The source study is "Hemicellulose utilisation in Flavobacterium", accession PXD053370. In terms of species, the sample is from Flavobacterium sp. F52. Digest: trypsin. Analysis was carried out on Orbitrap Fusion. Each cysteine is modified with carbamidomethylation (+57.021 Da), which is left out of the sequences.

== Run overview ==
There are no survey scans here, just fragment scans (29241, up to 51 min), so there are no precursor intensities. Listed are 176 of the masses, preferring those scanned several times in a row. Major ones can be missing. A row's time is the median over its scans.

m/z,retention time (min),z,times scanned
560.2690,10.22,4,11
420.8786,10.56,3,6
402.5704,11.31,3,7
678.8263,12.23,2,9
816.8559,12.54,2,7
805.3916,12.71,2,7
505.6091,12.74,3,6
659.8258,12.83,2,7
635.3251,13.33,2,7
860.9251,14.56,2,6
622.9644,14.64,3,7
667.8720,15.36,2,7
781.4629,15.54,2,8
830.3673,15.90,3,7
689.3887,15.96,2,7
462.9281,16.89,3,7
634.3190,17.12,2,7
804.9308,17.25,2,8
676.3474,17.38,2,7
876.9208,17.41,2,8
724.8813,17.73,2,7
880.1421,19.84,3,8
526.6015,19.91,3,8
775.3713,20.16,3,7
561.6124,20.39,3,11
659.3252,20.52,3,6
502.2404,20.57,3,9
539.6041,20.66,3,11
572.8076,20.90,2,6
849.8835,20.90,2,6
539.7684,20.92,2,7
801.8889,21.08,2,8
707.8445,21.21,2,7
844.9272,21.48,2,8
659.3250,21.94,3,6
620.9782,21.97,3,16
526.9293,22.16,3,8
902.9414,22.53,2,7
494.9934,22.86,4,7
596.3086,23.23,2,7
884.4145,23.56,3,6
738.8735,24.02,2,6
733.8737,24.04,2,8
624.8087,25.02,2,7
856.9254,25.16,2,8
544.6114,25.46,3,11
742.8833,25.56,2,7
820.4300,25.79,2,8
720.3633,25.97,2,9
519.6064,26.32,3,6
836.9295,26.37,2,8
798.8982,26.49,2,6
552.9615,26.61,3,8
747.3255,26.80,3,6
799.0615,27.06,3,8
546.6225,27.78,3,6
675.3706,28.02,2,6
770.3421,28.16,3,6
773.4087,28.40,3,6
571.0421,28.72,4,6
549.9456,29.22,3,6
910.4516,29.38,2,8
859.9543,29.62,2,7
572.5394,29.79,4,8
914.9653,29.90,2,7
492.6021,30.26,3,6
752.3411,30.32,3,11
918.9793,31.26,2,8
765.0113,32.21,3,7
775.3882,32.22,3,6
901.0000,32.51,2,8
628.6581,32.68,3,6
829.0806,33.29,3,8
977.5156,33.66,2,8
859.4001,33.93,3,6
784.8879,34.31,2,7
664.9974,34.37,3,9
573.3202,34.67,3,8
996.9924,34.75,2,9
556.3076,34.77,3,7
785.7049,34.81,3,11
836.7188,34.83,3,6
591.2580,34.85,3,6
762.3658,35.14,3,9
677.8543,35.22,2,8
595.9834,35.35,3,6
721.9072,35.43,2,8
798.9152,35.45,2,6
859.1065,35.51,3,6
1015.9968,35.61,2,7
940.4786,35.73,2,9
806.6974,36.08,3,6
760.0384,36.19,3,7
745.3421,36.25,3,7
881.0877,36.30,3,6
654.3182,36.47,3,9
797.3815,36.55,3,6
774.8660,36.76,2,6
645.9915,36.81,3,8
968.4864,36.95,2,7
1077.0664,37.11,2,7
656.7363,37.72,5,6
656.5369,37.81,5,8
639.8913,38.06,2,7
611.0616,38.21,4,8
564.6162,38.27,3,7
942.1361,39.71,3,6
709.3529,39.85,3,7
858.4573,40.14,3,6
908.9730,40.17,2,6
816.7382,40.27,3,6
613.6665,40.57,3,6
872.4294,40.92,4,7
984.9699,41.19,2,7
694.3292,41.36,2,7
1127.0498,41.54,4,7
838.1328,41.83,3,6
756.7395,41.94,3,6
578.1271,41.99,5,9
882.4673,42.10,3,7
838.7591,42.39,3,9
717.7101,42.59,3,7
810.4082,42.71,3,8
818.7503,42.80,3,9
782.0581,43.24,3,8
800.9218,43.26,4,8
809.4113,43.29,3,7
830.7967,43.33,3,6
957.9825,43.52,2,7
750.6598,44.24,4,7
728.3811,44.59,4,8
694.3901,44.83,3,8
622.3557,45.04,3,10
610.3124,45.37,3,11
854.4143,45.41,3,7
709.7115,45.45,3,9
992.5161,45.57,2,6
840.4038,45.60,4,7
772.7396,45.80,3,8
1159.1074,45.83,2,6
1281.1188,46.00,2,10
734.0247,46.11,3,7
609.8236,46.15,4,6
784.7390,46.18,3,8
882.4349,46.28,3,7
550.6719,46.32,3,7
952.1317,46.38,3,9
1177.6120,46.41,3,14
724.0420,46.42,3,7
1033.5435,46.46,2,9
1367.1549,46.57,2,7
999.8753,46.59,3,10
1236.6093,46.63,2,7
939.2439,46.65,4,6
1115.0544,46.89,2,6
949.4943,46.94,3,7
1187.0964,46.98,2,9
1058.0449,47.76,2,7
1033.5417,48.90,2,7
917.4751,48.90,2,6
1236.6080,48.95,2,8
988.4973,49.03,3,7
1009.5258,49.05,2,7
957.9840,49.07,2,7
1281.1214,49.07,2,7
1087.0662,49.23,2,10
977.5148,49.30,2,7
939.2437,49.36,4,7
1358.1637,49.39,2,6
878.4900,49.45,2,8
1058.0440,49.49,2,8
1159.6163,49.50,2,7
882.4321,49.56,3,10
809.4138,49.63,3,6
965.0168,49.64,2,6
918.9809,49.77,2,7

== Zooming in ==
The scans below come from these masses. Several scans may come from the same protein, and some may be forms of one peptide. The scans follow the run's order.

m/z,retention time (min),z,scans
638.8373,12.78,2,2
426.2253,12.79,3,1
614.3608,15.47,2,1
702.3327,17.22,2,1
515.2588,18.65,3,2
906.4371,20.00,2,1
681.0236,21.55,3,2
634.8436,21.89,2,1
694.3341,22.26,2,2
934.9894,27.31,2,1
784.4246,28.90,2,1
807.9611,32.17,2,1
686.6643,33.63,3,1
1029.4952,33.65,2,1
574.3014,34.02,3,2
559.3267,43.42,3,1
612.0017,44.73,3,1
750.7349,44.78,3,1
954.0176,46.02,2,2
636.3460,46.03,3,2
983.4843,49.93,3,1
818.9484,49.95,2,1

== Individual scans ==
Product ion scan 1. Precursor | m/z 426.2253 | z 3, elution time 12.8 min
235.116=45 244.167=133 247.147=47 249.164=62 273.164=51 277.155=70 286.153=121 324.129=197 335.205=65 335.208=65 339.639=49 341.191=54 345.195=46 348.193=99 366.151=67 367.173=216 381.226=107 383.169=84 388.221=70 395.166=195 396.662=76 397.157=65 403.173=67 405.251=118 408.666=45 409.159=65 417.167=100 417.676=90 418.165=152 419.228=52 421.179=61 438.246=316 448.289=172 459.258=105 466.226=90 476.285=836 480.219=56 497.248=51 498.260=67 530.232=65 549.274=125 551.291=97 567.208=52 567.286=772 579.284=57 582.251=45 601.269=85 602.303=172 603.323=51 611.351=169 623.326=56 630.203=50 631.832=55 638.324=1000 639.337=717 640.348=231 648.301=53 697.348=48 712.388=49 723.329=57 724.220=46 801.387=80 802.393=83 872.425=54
Likeliest peptide: KYLAYAEGHPK - 99%
Fragment annotation: y6 = 638.324; b4 = 476.285; y5 = 567.286; y4 = 438.246; int(EGH) = 324.129; int(AEGH) = 395.166; a4 = 448.289; y2 = 244.167; y5-H2O = 549.274; b3 = 405.251; y3 = 381.226; b4-NH3 = 459.258; int(YLA) = 348.193; y7 iso1 = 802.393; y7 = 801.387; int(YL) = 277.155; b3-NH3 = 388.221; y8 = 872.425; int(LAYA) = 419.228; int(HP) = 235.116

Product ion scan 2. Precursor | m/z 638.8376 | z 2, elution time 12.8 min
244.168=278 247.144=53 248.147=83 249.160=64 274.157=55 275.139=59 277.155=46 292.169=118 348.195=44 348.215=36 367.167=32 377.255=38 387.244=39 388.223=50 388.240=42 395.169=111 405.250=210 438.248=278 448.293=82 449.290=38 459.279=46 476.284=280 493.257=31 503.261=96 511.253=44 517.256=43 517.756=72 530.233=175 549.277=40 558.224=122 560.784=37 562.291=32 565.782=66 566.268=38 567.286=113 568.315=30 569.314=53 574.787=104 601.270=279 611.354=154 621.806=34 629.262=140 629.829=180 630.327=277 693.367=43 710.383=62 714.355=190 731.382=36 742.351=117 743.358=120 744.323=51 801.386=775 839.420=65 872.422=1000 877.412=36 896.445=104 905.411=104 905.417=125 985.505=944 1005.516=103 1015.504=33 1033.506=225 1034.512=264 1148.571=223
Same neutral mass as scan 1, in a different charge state and at about the same time. The peaks in common include that scan's b3, b4, y2, y4, y5, y7 and y8.
Likeliest peptide: KYLAYAEGHPK - 99%
Fragment annotation: y8 = 872.422; y9 = 985.505; y7 = 801.386; b4 = 476.284; y4 = 438.248; y2 = 244.168; parent-NH3 2+ = 630.327; b9 iso1 = 1034.512; b9 = 1033.506; y10 = 1148.571; b3 = 405.250; parent-H2O 2+ = 629.829; y5 = 567.286; int(AEGH) = 395.169; b8 = 896.445; y10 2+ = 574.787; a9 = 1005.516; a4 = 448.293; b10 2+ = 565.782; b7 = 839.420; int(YL-CO) = 249.160; b6 = 710.383; b2-NH3 = 275.139; b2-H2O = 274.157; b3-NH3 = 388.223; int(YL) = 277.155; int(YLAY) = 511.253; b9 2+ = 517.256; y5-H2O = 549.277; a3 = 377.255; b9-H2O = 1015.504; y9 2+ = 493.257

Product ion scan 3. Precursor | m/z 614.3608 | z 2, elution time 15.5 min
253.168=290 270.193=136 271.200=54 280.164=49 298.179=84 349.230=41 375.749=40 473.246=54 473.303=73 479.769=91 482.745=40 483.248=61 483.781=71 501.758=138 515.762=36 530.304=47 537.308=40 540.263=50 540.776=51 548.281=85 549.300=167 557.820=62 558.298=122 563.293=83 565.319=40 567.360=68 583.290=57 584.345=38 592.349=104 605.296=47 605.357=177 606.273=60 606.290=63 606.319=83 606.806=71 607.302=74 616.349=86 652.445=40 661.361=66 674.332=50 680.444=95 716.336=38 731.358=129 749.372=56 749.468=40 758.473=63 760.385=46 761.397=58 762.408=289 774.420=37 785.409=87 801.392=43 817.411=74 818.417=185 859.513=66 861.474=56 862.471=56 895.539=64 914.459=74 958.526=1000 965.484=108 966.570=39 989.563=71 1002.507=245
Likeliest peptide: IRPVTISQASR - 99%
Protein: tRNA uridine 5-carboxymethylaminomethyl modification enzyme MnmG (mnmG, A0AAC9CYW8, Flavobacterium anhuiense)
Fragment annotation: y9 = 958.526; b2-NH3 = 253.168; y7 = 762.408; parent-H2O 2+ = 605.357; y10-NH3 2+ = 549.300; b2 = 270.193; b6 = 680.444; y9 2+ = 479.769; y5 = 548.281; b5 = 567.360; y6 = 661.361; b8 = 895.539; y10 2+ = 557.820; y8 = 861.474; y8 iso1 = 862.471; b3-H2O = 349.230; b7-H2O = 749.468; a6 = 652.445; b9 = 966.570

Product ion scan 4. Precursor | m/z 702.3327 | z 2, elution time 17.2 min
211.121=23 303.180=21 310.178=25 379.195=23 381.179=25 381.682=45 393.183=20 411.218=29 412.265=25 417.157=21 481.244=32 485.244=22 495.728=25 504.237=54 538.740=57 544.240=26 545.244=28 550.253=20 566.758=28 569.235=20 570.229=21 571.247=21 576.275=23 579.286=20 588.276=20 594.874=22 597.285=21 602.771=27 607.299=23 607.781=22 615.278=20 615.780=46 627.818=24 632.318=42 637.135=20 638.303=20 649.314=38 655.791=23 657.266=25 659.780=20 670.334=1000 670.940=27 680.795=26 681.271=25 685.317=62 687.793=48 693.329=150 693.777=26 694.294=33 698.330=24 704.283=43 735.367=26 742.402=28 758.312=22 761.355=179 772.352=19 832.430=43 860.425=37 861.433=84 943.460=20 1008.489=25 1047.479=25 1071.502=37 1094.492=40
Likeliest peptide: AREQFEVM(ox)SYK - 99%
Protein: Small ribosomal subunit protein uS10 (rpsJ, A0ABY0LZJ7, Flavobacterium anhuiense)
Fragment annotation: parent-CH4SO 2+ = 670.334; b6 = 761.355; parent-H2O 2+ = 693.329; b9-H2O 2+ = 538.740; b8 2+ = 504.237; a7 = 832.430; b5 = 632.318; b9 = 1094.492; b7 = 860.425; y4 = 544.240; b6 2+ = 381.179; b8-NH3 2+ = 495.728; y8 = 1047.479; y2 = 310.178; b2-NH3 = 211.121; y3-H2O = 379.195; b4 = 485.244; b8-CH4SO = 943.460; b5-NH3 = 615.278; y6 = 772.352

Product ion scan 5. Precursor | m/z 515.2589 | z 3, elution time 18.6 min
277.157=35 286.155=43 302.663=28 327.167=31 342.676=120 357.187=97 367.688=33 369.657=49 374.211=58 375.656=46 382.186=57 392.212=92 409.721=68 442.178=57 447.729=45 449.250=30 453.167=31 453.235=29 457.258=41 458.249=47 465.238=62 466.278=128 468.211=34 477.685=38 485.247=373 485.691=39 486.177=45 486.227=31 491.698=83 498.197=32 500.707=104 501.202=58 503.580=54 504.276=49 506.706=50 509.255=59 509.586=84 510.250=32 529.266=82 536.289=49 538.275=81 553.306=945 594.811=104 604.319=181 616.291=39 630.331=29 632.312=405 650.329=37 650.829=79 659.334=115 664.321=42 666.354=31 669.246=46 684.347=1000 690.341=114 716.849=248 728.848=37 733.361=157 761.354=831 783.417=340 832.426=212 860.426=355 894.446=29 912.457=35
Against scan 4, this peptide measures about 140.10 Da heavier. Shared peaks include scan 4's b4, b5, b6 and b7. Shifted by that mass: that scan's y4 to 684.347 (y5 here), y6 to 912.457 (y7 here).
Likeliest peptide: AREQFEVMSYKR - 99%
Protein: Small ribosomal subunit protein uS10 (rpsJ, A0ABY0LZJ7, Flavobacterium anhuiense)
Fragment annotation: y5 = 684.347; y4 = 553.306; b6 = 761.354; b5 = 632.312; b4 = 485.247; b7 = 860.426; y6 = 783.417; a7 = 832.426; a5 = 604.319; a6 = 733.361; y3 = 466.278; y5 2+ = 342.676; b3 = 357.187; y6 2+ = 392.212; parent-NH3 3+ = 509.586; parent-H2O 3+ = 509.255; y7-H2O 2+ = 447.729; y4 2+ = 277.157; y7 = 912.457; y3-NH3 = 449.250; y7-H2O = 894.446

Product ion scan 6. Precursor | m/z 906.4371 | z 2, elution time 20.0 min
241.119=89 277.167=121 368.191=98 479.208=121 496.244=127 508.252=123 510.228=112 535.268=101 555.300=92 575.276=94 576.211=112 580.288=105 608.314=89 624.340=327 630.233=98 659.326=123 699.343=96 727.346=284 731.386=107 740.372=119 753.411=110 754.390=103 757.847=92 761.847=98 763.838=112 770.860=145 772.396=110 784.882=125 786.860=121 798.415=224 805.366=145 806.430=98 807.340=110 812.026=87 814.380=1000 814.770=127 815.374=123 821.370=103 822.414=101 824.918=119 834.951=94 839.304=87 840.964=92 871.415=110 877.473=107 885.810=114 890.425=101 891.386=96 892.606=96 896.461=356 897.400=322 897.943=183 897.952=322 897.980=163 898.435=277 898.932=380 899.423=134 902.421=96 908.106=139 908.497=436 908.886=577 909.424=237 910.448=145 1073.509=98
Likeliest peptide: AISSHKDYQMYEAIR - 99%
Protein: Phenylalanine 4-monooxygenase (NU08_1238, A0A444W120, Flavobacterium anhuiense)
Fragment annotation: y13 2+ = 814.380; b6 = 624.340; y11 2+ = 727.346; parent-NH3 2+ = 897.943; y12 2+ = 770.860; y13-H2O 2+ = 805.366; y7 = 910.448; b5 = 496.244; y12-H2O 2+ = 761.847; y8 = 1073.509; b8 = 902.421

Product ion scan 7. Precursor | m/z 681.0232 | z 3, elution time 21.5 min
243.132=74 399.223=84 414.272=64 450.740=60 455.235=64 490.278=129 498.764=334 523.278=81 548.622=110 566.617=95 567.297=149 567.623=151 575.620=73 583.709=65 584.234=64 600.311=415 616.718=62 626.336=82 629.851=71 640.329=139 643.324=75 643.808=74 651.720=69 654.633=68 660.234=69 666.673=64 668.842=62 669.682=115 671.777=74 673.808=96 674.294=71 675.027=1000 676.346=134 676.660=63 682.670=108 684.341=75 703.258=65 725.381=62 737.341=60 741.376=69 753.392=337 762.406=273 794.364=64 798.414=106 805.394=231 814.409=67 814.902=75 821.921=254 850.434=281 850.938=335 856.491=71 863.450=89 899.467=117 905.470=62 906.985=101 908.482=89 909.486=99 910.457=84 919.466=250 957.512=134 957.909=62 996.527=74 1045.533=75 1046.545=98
Likeliest peptide: ELVGHGTLTHPHGFGSPIGK - 99%
Protein: Phenylalanine 4-monooxygenase (NU08_1238, A0A444W120, Flavobacterium anhuiense)
Fragment annotation: parent-H2O 3+ = 675.027; y18 3+ = 600.311; y15 2+ = 753.392; y17 2+ iso1 = 850.938; y10 2+ = 498.764; y17 2+ = 850.434; y8 = 762.406; y16 2+ = 821.921; b18 2+ = 919.466; b16-H2O 2+ = 805.394; y11 2+ = 567.297; b12 2+ = 640.329; b7-H2O = 676.346; y9 = 899.467; b9 iso1 = 909.486; b10 iso1 = 1046.545; b9 = 908.482; b4 = 399.223; b18-H2O 2+ = 910.457; b10 2+ = 523.278; b10 = 1045.533; b2 = 243.132; y10 = 996.527; b16 2+ = 814.409; y4 = 414.272; b13 2+ = 668.842

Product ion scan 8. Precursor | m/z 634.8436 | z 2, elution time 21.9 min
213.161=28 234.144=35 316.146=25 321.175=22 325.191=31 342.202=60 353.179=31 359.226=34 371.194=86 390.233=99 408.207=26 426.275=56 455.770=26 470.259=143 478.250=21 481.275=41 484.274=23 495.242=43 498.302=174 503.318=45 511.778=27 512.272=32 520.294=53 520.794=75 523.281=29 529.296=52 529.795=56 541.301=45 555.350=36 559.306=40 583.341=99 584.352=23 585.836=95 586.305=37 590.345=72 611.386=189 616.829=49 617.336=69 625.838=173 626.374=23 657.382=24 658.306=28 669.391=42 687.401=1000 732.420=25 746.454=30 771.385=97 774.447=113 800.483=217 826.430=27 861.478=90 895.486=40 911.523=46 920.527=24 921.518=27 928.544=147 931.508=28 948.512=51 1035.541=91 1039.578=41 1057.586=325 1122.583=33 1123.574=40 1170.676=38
Likeliest peptide: RLIDIYSSSSK - 70%; or RLLDIYSSSSK - 25%
These differ only by I and L, which have the same mass.
Protein: Small ribosomal subunit protein uS10 (rpsJ, A0ABY0LZJ7, Flavobacterium anhuiense)
Fragment annotation under the best match: b5 = 611.386; b4 = 498.302; parent-H2O 2+ = 625.838; b6 = 774.447; y7 = 771.385; b9 = 1035.541; b7 = 861.478; b8 = 948.512; y5 = 495.242; b4-NH3 = 481.275; y2 = 234.144; b10 = 1122.583; a6 = 746.454; y6 = 658.306; y4 = 408.207; y3 = 321.175
Likely co-fragmented peptide: VIEQIPSIKDK/2 at m/z 635.37, with b3 = 342.202; y3 = 390.233; b4 = 470.259; y4 = 503.318; b5 = 583.341; y5 = 590.345; y6 = 687.401; y7 = 800.483; y8 = 928.544; y9 = 1057.586; y10 = 1170.676

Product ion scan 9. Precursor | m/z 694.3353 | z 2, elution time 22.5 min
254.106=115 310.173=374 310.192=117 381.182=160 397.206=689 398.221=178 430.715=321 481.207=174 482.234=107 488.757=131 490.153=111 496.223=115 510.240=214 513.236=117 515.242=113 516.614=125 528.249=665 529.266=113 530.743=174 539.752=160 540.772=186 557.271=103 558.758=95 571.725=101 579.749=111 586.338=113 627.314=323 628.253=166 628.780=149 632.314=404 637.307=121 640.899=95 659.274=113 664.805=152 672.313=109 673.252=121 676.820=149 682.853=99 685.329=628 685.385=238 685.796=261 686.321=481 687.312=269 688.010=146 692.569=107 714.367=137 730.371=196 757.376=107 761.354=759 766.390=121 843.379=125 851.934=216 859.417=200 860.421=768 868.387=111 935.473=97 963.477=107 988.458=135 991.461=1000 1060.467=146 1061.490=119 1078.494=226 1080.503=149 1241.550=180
Relative to scan 4, this peptide measures about 15.99 Da lighter. Shared peaks include that scan's b5, b6, b6 2+, b7 and y2. Moved by the same mass: that scan's b9 to 1078.494, y4 to 528.249.
Likeliest peptide: AREQFEVMSYK - 99%
Protein: Small ribosomal subunit protein uS10 (rpsJ, A0ABY0LZJ7, Flavobacterium anhuiense)
Fragment annotation: b8 = 991.461; b7 = 860.421; b6 = 761.354; y3 = 397.206; y4 = 528.249; parent-H2O 2+ = 685.329; b5 = 632.314; y2 = 310.173; y5 = 627.314; b7 2+ = 430.715; b9 = 1078.494; y4-H2O = 510.240; b10 = 1241.550; int(VMSY) = 481.207; b9-H2O 2+ = 530.743; b6 2+ = 381.182; b9 2+ = 539.752

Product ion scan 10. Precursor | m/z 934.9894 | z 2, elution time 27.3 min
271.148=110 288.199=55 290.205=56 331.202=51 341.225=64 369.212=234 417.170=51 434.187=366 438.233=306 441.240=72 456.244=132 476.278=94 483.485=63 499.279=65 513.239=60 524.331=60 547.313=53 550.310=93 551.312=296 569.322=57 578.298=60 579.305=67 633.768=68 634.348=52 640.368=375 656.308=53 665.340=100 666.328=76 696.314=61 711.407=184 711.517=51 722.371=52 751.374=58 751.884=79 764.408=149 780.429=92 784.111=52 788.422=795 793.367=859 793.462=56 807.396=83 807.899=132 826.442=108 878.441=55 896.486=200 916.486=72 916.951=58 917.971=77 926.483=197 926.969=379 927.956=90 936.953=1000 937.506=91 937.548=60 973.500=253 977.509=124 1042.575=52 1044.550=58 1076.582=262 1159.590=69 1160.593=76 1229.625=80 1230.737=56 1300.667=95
Likeliest peptide: (+26)-VSGVSIAANAGQPGSASTIR - 90%
Fragment annotation: y8 = 788.422; b7 = 640.368; b5-H2O = 438.233; b6-H2O = 551.312; y10 = 973.500; b4 = 369.212; b10 = 896.486; parent-NH3 2+ = 926.483; b8 = 711.407; b5 = 456.244; y14 = 1300.667; y4 = 476.278; y13 = 1229.625; b13-H2O = 1160.593; y9 = 916.486; y11 = 1044.550; b6 = 569.322; y2 = 288.199; y5 = 547.313; y6 = 634.348

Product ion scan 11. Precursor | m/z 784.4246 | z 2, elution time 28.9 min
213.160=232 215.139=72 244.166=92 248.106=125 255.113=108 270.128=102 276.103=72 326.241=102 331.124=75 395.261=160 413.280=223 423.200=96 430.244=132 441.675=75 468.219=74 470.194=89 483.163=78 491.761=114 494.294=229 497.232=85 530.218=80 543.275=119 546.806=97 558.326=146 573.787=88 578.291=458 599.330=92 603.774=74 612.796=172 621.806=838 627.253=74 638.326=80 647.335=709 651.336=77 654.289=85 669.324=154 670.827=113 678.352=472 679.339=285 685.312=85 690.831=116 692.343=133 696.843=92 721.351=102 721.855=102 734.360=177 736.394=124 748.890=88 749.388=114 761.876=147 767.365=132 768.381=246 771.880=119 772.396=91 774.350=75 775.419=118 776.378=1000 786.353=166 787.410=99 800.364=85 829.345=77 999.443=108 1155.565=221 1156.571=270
Likeliest peptide: VLISPDGVDNKWPK - 90%
Fragment annotation: y11 2+ = 621.806; y12 2+ = 678.352; y10 2+ = 578.291; y10 iso1 = 1156.571; b2 = 213.160; b4 = 413.280; y10 = 1155.565; y11-H2O 2+ = 612.796; b4-H2O = 395.261; y3 = 430.244; parent-H2O 2+ = 775.419; b3 = 326.241; y6 = 787.410; y2 = 244.166

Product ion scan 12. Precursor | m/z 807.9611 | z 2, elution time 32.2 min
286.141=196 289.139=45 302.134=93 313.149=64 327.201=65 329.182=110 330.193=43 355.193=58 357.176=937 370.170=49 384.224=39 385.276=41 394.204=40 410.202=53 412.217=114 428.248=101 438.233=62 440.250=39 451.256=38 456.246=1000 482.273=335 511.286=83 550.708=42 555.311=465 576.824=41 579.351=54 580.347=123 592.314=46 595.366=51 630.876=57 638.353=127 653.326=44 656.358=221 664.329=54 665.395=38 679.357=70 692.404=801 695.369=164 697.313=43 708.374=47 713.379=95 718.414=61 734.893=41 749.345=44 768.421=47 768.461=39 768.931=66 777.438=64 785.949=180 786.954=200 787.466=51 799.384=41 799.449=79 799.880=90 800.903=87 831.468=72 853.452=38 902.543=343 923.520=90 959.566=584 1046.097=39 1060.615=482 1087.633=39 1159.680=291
Likeliest peptide: (+26)-TTGAVVTGPIPLPTHK - 90%
Protein: Small ribosomal subunit protein uS10 (rpsJ, A0ABY0LZJ7, Flavobacterium anhuiense)
Fragment annotation: b5 = 456.246; b4 = 357.176; y6 = 692.404; y9 = 959.566; y10 = 1060.615; b6 = 555.311; y8 = 902.543; y4 = 482.273; y11 = 1159.680; b7 = 656.358; b3 = 286.141; b8-H2O = 695.369; b7-H2O = 638.353; y11 2+ = 580.347; a4 = 329.182; a5 = 428.248; b8 = 713.379; b10 = 923.520; parent-NH3 2+ = 799.449; int(GAVV) = 327.201; b5-H2O = 438.233; y5 = 595.366; y13 2+ = 665.395

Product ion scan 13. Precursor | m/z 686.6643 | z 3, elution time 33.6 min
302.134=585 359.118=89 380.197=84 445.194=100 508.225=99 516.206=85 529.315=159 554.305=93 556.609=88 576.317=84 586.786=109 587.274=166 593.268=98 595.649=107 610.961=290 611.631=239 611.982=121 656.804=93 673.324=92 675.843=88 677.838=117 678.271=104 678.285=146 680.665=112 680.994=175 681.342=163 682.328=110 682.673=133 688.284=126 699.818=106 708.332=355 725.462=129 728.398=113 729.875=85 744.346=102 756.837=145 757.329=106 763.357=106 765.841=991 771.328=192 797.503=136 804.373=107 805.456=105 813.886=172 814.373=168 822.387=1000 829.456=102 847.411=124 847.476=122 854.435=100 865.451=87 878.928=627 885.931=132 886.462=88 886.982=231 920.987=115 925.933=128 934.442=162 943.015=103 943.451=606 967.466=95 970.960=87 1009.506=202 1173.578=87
Likeliest peptide: TAELLDNEYSGHFGTYIK - 99%
Fragment annotation: y14 2+ = 822.387; y13 2+ = 765.841; y15 2+ = 878.928; y16 2+ = 943.451; b3 = 302.134; y12 2+ = 708.332; y9 = 1009.506; parent-NH3 3+ = 680.994; y16-H2O 2+ = 934.442; y13-H2O 2+ = 756.837; y6 = 728.398; parent-H2O 3+ = 680.665; y10 2+ = 586.786; y12-NH3 2+ = 699.818; y13-NH3 2+ = 757.329; int(DNE) = 359.118; y7 = 865.451

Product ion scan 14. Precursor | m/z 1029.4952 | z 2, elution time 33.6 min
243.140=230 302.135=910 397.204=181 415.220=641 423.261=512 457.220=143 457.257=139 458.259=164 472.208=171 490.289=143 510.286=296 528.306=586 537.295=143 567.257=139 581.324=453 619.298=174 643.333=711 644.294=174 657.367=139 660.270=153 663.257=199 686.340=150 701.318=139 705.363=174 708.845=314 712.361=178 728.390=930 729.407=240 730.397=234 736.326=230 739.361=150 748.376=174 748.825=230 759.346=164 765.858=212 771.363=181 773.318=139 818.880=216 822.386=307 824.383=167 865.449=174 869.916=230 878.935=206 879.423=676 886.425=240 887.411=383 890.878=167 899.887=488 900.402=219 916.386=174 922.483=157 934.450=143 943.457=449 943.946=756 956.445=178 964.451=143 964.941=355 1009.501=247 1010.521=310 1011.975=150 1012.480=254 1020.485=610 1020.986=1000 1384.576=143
Same neutral mass as scan 13, in a different charge state and at about the same time. The peaks in common include that scan's b3, y6, y7, y9, y13 2+, y14 2+, y15 2+ and y16 2+.
Likeliest peptide: TAELLDNEYSGHFGTYIK - 99%
Fragment annotation: parent-NH3 2+ = 1020.986; y6 = 728.390; b3 = 302.135; b6 = 643.333; b4 = 415.220; parent-H2O 2+ = 1020.485; b5 = 528.306; y3 = 423.261; b16 2+ = 899.887; y5 = 581.324; y16 2+ = 943.457; y14 2+ = 822.386; b5-H2O = 510.286; y9 = 1009.501; b8 = 886.425; y15-H2O 2+ = 869.916; y13 2+ = 765.858; y15 2+ = 878.935; b4-H2O = 397.204; b17 2+ = 956.445; y7 = 865.449; int(LDNE) = 472.208; b16-H2O 2+ = 890.878; b14-NH3 2+ = 759.346; y8 = 922.483; b7-H2O = 739.361; y16-H2O 2+ = 934.450

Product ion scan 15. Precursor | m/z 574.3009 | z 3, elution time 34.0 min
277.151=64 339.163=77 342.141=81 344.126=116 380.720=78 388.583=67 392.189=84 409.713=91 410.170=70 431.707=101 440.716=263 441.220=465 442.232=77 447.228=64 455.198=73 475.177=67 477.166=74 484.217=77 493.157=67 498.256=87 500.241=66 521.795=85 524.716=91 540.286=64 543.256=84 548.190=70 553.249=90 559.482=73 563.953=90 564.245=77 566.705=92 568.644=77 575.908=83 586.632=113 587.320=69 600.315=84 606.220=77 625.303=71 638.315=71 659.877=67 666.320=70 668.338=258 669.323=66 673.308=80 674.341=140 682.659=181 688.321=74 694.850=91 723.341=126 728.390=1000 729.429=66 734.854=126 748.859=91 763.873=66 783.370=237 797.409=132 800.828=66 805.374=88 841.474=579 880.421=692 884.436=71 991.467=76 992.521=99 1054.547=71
Likeliest peptide: IRLETDIPDMFDKK - 90%
Fragment annotation: b6 = 728.390; y7 = 880.421; b7 = 841.474; y7 2+ = 440.716; y5 = 668.338; y6 = 783.370; int(PDM) = 344.126; y7-H2O 2+ = 431.707; y6 2+ = 392.189; int(PDMFD) = 606.220

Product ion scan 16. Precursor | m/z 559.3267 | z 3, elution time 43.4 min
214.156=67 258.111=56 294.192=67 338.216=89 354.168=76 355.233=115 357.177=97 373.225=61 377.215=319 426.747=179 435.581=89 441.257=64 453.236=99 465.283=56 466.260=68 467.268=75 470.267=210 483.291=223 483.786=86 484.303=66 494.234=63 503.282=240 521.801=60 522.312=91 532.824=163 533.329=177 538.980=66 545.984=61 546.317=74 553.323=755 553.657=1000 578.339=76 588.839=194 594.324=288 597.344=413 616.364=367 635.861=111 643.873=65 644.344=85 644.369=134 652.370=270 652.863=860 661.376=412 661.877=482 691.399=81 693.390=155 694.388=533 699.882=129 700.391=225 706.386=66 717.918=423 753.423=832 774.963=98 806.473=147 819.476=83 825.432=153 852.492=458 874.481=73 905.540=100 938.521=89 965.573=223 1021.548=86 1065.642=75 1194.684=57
Likeliest peptide: QLLQEVLVHLDQLK - 99%
Protein: Phenylalanine 4-monooxygenase (NU08_1238, A0A444W120, Flavobacterium anhuiense)
Fragment annotation: parent-NH3 3+ = 553.657; y11-NH3 2+ = 652.863; y6 = 753.423; parent-H2O 3+ = 553.323; y11 2+ iso1 = 661.877; y7 = 852.492; y12 2+ = 717.918; y10 2+ = 597.344; y11 2+ = 661.376; y5 = 616.364; y6 2+ = 377.215; b5-H2O = 594.324; y11-H2O 2+ = 652.370; y4 = 503.282; b4 = 483.291; y8 = 965.573; y7 2+ = 426.747; y9 2+ iso1 = 533.329; y9 2+ = 532.824; b6-H2O = 693.390; b7-H2O = 806.473; b12-H2O 2+ = 699.882; b3 = 355.233; b11-H2O 2+ = 635.861; b8-H2O = 905.540; int(QEV) = 357.177; b4-NH3 = 466.260; a2 = 214.156; int(HLDQ) = 494.234; b9-H2O 2+ = 521.801; b4-H2O = 465.283

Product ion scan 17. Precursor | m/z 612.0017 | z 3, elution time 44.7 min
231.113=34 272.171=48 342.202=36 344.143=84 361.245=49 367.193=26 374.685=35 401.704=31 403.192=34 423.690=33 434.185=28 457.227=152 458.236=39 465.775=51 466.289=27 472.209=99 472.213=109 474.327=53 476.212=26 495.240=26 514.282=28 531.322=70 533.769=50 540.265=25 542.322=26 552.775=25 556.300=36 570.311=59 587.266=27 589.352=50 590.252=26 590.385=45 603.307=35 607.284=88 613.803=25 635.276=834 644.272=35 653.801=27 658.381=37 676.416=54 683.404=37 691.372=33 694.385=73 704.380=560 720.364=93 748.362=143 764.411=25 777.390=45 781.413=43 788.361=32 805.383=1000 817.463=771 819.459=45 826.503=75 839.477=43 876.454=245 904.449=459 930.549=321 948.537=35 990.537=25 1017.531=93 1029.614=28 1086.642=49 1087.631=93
Likeliest peptide: RDEAYIGVLIDDLITK - 99%
Protein: tRNA uridine 5-carboxymethylaminomethyl modification enzyme MnmG (mnmG, A0AAC9CYW8, Flavobacterium anhuiense)
Fragment annotation: b7 = 805.383; b5 = 635.276; y7 = 817.463; y6 = 704.380; b8 = 904.449; y8 = 930.549; a8 = 876.454; int(LIDD) = 457.227; b6 = 748.362; b4 = 472.213; b9 = 1017.531; a6 = 720.364; a5 = 607.284; int(IDD) = 344.143; y4 = 474.327; y8 2+ = 465.775; y5 = 589.352; y3 = 361.245; y10 = 1086.642; a7 = 777.390; int(LID) = 342.202; b6 2+ = 374.685; b7 2+ = 403.192; b7-NH3 = 788.361; y9 = 1029.614

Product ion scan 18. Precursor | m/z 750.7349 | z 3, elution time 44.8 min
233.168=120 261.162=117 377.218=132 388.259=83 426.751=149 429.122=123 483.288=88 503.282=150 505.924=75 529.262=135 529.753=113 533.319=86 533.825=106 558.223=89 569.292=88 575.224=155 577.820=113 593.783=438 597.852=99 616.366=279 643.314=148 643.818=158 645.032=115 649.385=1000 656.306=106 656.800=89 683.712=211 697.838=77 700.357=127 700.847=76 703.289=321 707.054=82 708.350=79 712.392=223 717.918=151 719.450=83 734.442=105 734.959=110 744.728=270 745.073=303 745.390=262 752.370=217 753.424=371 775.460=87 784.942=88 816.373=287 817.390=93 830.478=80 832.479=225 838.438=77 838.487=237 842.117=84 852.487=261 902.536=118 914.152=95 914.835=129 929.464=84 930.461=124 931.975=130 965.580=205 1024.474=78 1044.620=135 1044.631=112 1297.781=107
Against scan 16, this peptide measures about 574.22 Da heavier. The peaks in common include that scan's y4, y5, y6, y6 2+, y7, y7 2+, y8 and y12 2+. Moved by the same mass: that scan's b3 to 929.464 (b8 here).
Likeliest peptide: DSDEKQLLQEVLVHLDQLK - 99%
Protein: Phenylalanine 4-monooxygenase (NU08_1238, A0A444W120, Flavobacterium anhuiense)
Fragment annotation: b10 2+ = 593.783; y6 = 753.424; b6 = 703.289; b7 = 816.373; y5 = 616.366; parent-H2O 3+ = 744.728; y7 = 852.487; y14 2+ = 838.487; y18 3+ = 712.392; y8 = 965.580; b11 2+ iso1 = 643.818; b5 = 575.224; y12 2+ = 717.918; y4 = 503.282; y7 2+ = 426.751; b11 2+ = 643.314; b9 2+ = 529.262; y6 2+ = 377.218; b16 2+ = 931.975; b4-H2O = 429.122; y15 2+ = 902.536; y8 2+ = 483.288; b8 = 929.464; y3 = 388.259

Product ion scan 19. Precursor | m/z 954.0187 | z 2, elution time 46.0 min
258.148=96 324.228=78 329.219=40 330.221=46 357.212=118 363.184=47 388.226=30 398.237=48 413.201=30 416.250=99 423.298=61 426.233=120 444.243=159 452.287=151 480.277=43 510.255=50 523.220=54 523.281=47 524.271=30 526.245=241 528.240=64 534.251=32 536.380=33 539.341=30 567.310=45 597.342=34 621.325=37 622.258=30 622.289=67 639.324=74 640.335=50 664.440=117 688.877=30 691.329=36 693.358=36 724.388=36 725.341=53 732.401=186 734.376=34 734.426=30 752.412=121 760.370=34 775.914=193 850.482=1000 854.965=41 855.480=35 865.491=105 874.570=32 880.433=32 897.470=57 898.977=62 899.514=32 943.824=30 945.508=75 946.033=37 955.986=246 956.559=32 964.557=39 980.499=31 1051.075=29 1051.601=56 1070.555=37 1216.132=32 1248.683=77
Likeliest peptide: ISGVSPSDISVLLIYMGR - 99%
Protein: tRNA uridine 5-carboxymethylaminomethyl modification enzyme MnmG (mnmG, A0AAC9CYW8, Flavobacterium anhuiense)
Fragment annotation: y4 = 526.245; y14 2+ = 775.914; y13 2+ = 732.401; b5 = 444.243; y6 = 752.412; b5-H2O = 426.233; b4 = 357.212; y7 = 865.491; a5 = 416.250; b3 = 258.148; parent-NH3 2+ = 945.508; y5 = 639.324; y5-NH3 = 622.289; y17 2+ = 897.470; y9 = 1051.601; b8-H2O = 725.341; y3 = 363.184; b6-H2O = 523.281; a4 = 329.219; y8 = 964.557; int(PSDI) = 413.201

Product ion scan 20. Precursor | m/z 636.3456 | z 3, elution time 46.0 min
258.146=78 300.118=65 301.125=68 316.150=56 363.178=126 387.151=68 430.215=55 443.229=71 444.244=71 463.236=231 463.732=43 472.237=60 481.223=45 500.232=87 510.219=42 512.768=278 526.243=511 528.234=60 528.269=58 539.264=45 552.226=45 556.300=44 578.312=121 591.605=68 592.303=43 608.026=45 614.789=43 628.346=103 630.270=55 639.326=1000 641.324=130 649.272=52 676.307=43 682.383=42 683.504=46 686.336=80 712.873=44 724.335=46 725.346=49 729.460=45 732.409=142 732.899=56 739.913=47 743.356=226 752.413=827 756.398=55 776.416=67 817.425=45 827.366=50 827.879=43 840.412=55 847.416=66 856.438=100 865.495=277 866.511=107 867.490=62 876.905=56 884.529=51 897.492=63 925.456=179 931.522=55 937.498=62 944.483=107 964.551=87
Same neutral mass as scan 19, in a different charge state and at about the same time. Shared peaks include that scan's b5, y3, y4, y5, y6, y7, y8 and y13 2+.
Likeliest peptide: ISGVSPSDISVLLIYMGR - 99%
Protein: tRNA uridine 5-carboxymethylaminomethyl modification enzyme MnmG (mnmG, A0AAC9CYW8, Flavobacterium anhuiense)
Fragment annotation: y5 = 639.326; y6 = 752.413; y4 = 526.243; y7 = 865.495; b8 = 743.356; b10-H2O = 925.456; y13 2+ = 732.409; y3 = 363.178; b9 = 856.438; int(PSDIS) = 500.232; y8 = 964.551; b3 = 258.146; b5 = 444.244; int(SPSD) = 387.151; int(PSD) = 300.118; int(SDI) = 316.150; b8-H2O = 725.346

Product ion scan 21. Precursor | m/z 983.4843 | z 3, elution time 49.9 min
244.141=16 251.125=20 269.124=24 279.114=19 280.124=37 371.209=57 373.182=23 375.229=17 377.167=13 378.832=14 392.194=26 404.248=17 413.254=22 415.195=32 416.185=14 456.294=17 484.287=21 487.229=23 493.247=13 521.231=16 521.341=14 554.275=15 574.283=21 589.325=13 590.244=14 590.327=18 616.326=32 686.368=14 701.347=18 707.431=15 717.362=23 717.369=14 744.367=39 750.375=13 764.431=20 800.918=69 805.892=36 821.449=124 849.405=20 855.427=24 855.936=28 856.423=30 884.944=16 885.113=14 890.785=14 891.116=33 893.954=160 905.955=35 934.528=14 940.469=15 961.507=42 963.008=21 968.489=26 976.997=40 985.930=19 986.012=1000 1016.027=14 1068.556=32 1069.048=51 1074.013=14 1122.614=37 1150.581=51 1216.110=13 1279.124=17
Likeliest peptide: MFLEEYDVIVVGAGHAGSEAAAAAANLGSK - 90%
Protein: tRNA uridine 5-carboxymethylaminomethyl modification enzyme MnmG (mnmG, A0AAC9CYW8, Flavobacterium anhuiense)
Fragment annotation: y22 2+ = 961.507; y19 2+ = 805.892; y28 3+ iso1 = 891.116; y24 2+ = 1068.556; y20 2+ iso1 = 855.936; b3 = 392.194; y20 2+ = 855.427; b2 = 279.114; y27 2+ = 1279.124; y4 = 404.248; y28 3+ = 890.785; b21 2+ = 1074.013; y6 = 589.325

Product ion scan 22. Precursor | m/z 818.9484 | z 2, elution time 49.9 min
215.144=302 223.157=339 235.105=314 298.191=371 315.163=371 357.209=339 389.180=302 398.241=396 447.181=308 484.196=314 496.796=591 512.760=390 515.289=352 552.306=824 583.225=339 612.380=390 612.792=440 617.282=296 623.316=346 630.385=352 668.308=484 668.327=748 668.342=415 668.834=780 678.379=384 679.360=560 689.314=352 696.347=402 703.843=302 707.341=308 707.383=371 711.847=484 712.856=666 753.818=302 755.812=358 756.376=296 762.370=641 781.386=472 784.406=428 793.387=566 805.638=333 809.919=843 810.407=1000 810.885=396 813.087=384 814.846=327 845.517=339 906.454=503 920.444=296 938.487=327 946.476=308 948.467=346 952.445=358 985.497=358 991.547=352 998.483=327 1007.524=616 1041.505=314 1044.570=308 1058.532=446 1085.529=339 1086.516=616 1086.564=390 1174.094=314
Likeliest peptide: KLSSTLTLDFGIDAR - 60%
Fragment annotation: y9 = 1007.524; y7 = 793.387; y8 = 906.454; b4-H2O = 398.241; b6-H2O = 612.380; b6 = 630.385; b7-H2O 2+ = 357.209

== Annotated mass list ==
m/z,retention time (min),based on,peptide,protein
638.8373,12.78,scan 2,KYLAYAEGHPK,-
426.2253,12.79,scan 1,KYLAYAEGHPK,-
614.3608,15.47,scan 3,IRPVTISQASR,mnmG
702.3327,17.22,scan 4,AREQFEVM(ox)SYK,rpsJ
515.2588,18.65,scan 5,AREQFEVMSYKR,rpsJ
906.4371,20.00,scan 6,AISSHKDYQMYEAIR,Phenylalanine 4-monooxygenase (A0A444W120)
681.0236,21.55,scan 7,ELVGHGTLTHPHGFGSPIGK,Phenylalanine 4-monooxygenase (A0A444W120)
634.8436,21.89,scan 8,RLIDIYSSSSK (I or L uncertain),rpsJ
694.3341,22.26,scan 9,AREQFEVMSYK,rpsJ
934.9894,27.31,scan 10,(+26)-VSGVSIAANAGQPGSASTIR,-
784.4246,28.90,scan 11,VLISPDGVDNKWPK,-
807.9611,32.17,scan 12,(+26)-TTGAVVTGPIPLPTHK,rpsJ
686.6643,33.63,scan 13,TAELLDNEYSGHFGTYIK,-
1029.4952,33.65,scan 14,TAELLDNEYSGHFGTYIK,-
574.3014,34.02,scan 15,IRLETDIPDMFDKK,-
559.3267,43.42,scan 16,QLLQEVLVHLDQLK,Phenylalanine 4-monooxygenase (A0A444W120)
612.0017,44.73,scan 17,RDEAYIGVLIDDLITK,mnmG
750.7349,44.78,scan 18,DSDEKQLLQEVLVHLDQLK,Phenylalanine 4-monooxygenase (A0A444W120)
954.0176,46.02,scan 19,ISGVSPSDISVLLIYMGR,mnmG
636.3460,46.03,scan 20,ISGVSPSDISVLLIYMGR,mnmG
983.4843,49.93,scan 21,MFLEEYDVIVVGAGHAGSEAAAAAANLGSK,mnmG
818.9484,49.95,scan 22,KLSSTLTLDFGIDAR (uncertain),-

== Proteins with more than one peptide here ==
- Scans 3, 17, 19, 20 and 21: 4 peptides of tRNA uridine 5-carboxymethylaminomethyl modification enzyme MnmG (mnmG, A0AAC9CYW8, Flavobacterium anhuiense). These scans cover residues 1-30, 404-419 and 595-623 of its 623 residues.
- Scans 4, 5, 8, 9 and 12: 4 peptides of Small ribosomal subunit protein uS10 (rpsJ, A0ABY0LZJ7, Flavobacterium anhuiense). These scans cover residues 30-45 and 60-81 of its 101 residues.
- Scans 6, 7, 16 and 18: 4 peptides of Phenylalanine 4-monooxygenase (NU08_1238, A0A444W120, Flavobacterium anhuiense). These scans cover residues 159-173, 357-376 and 544-562 of its 587 residues.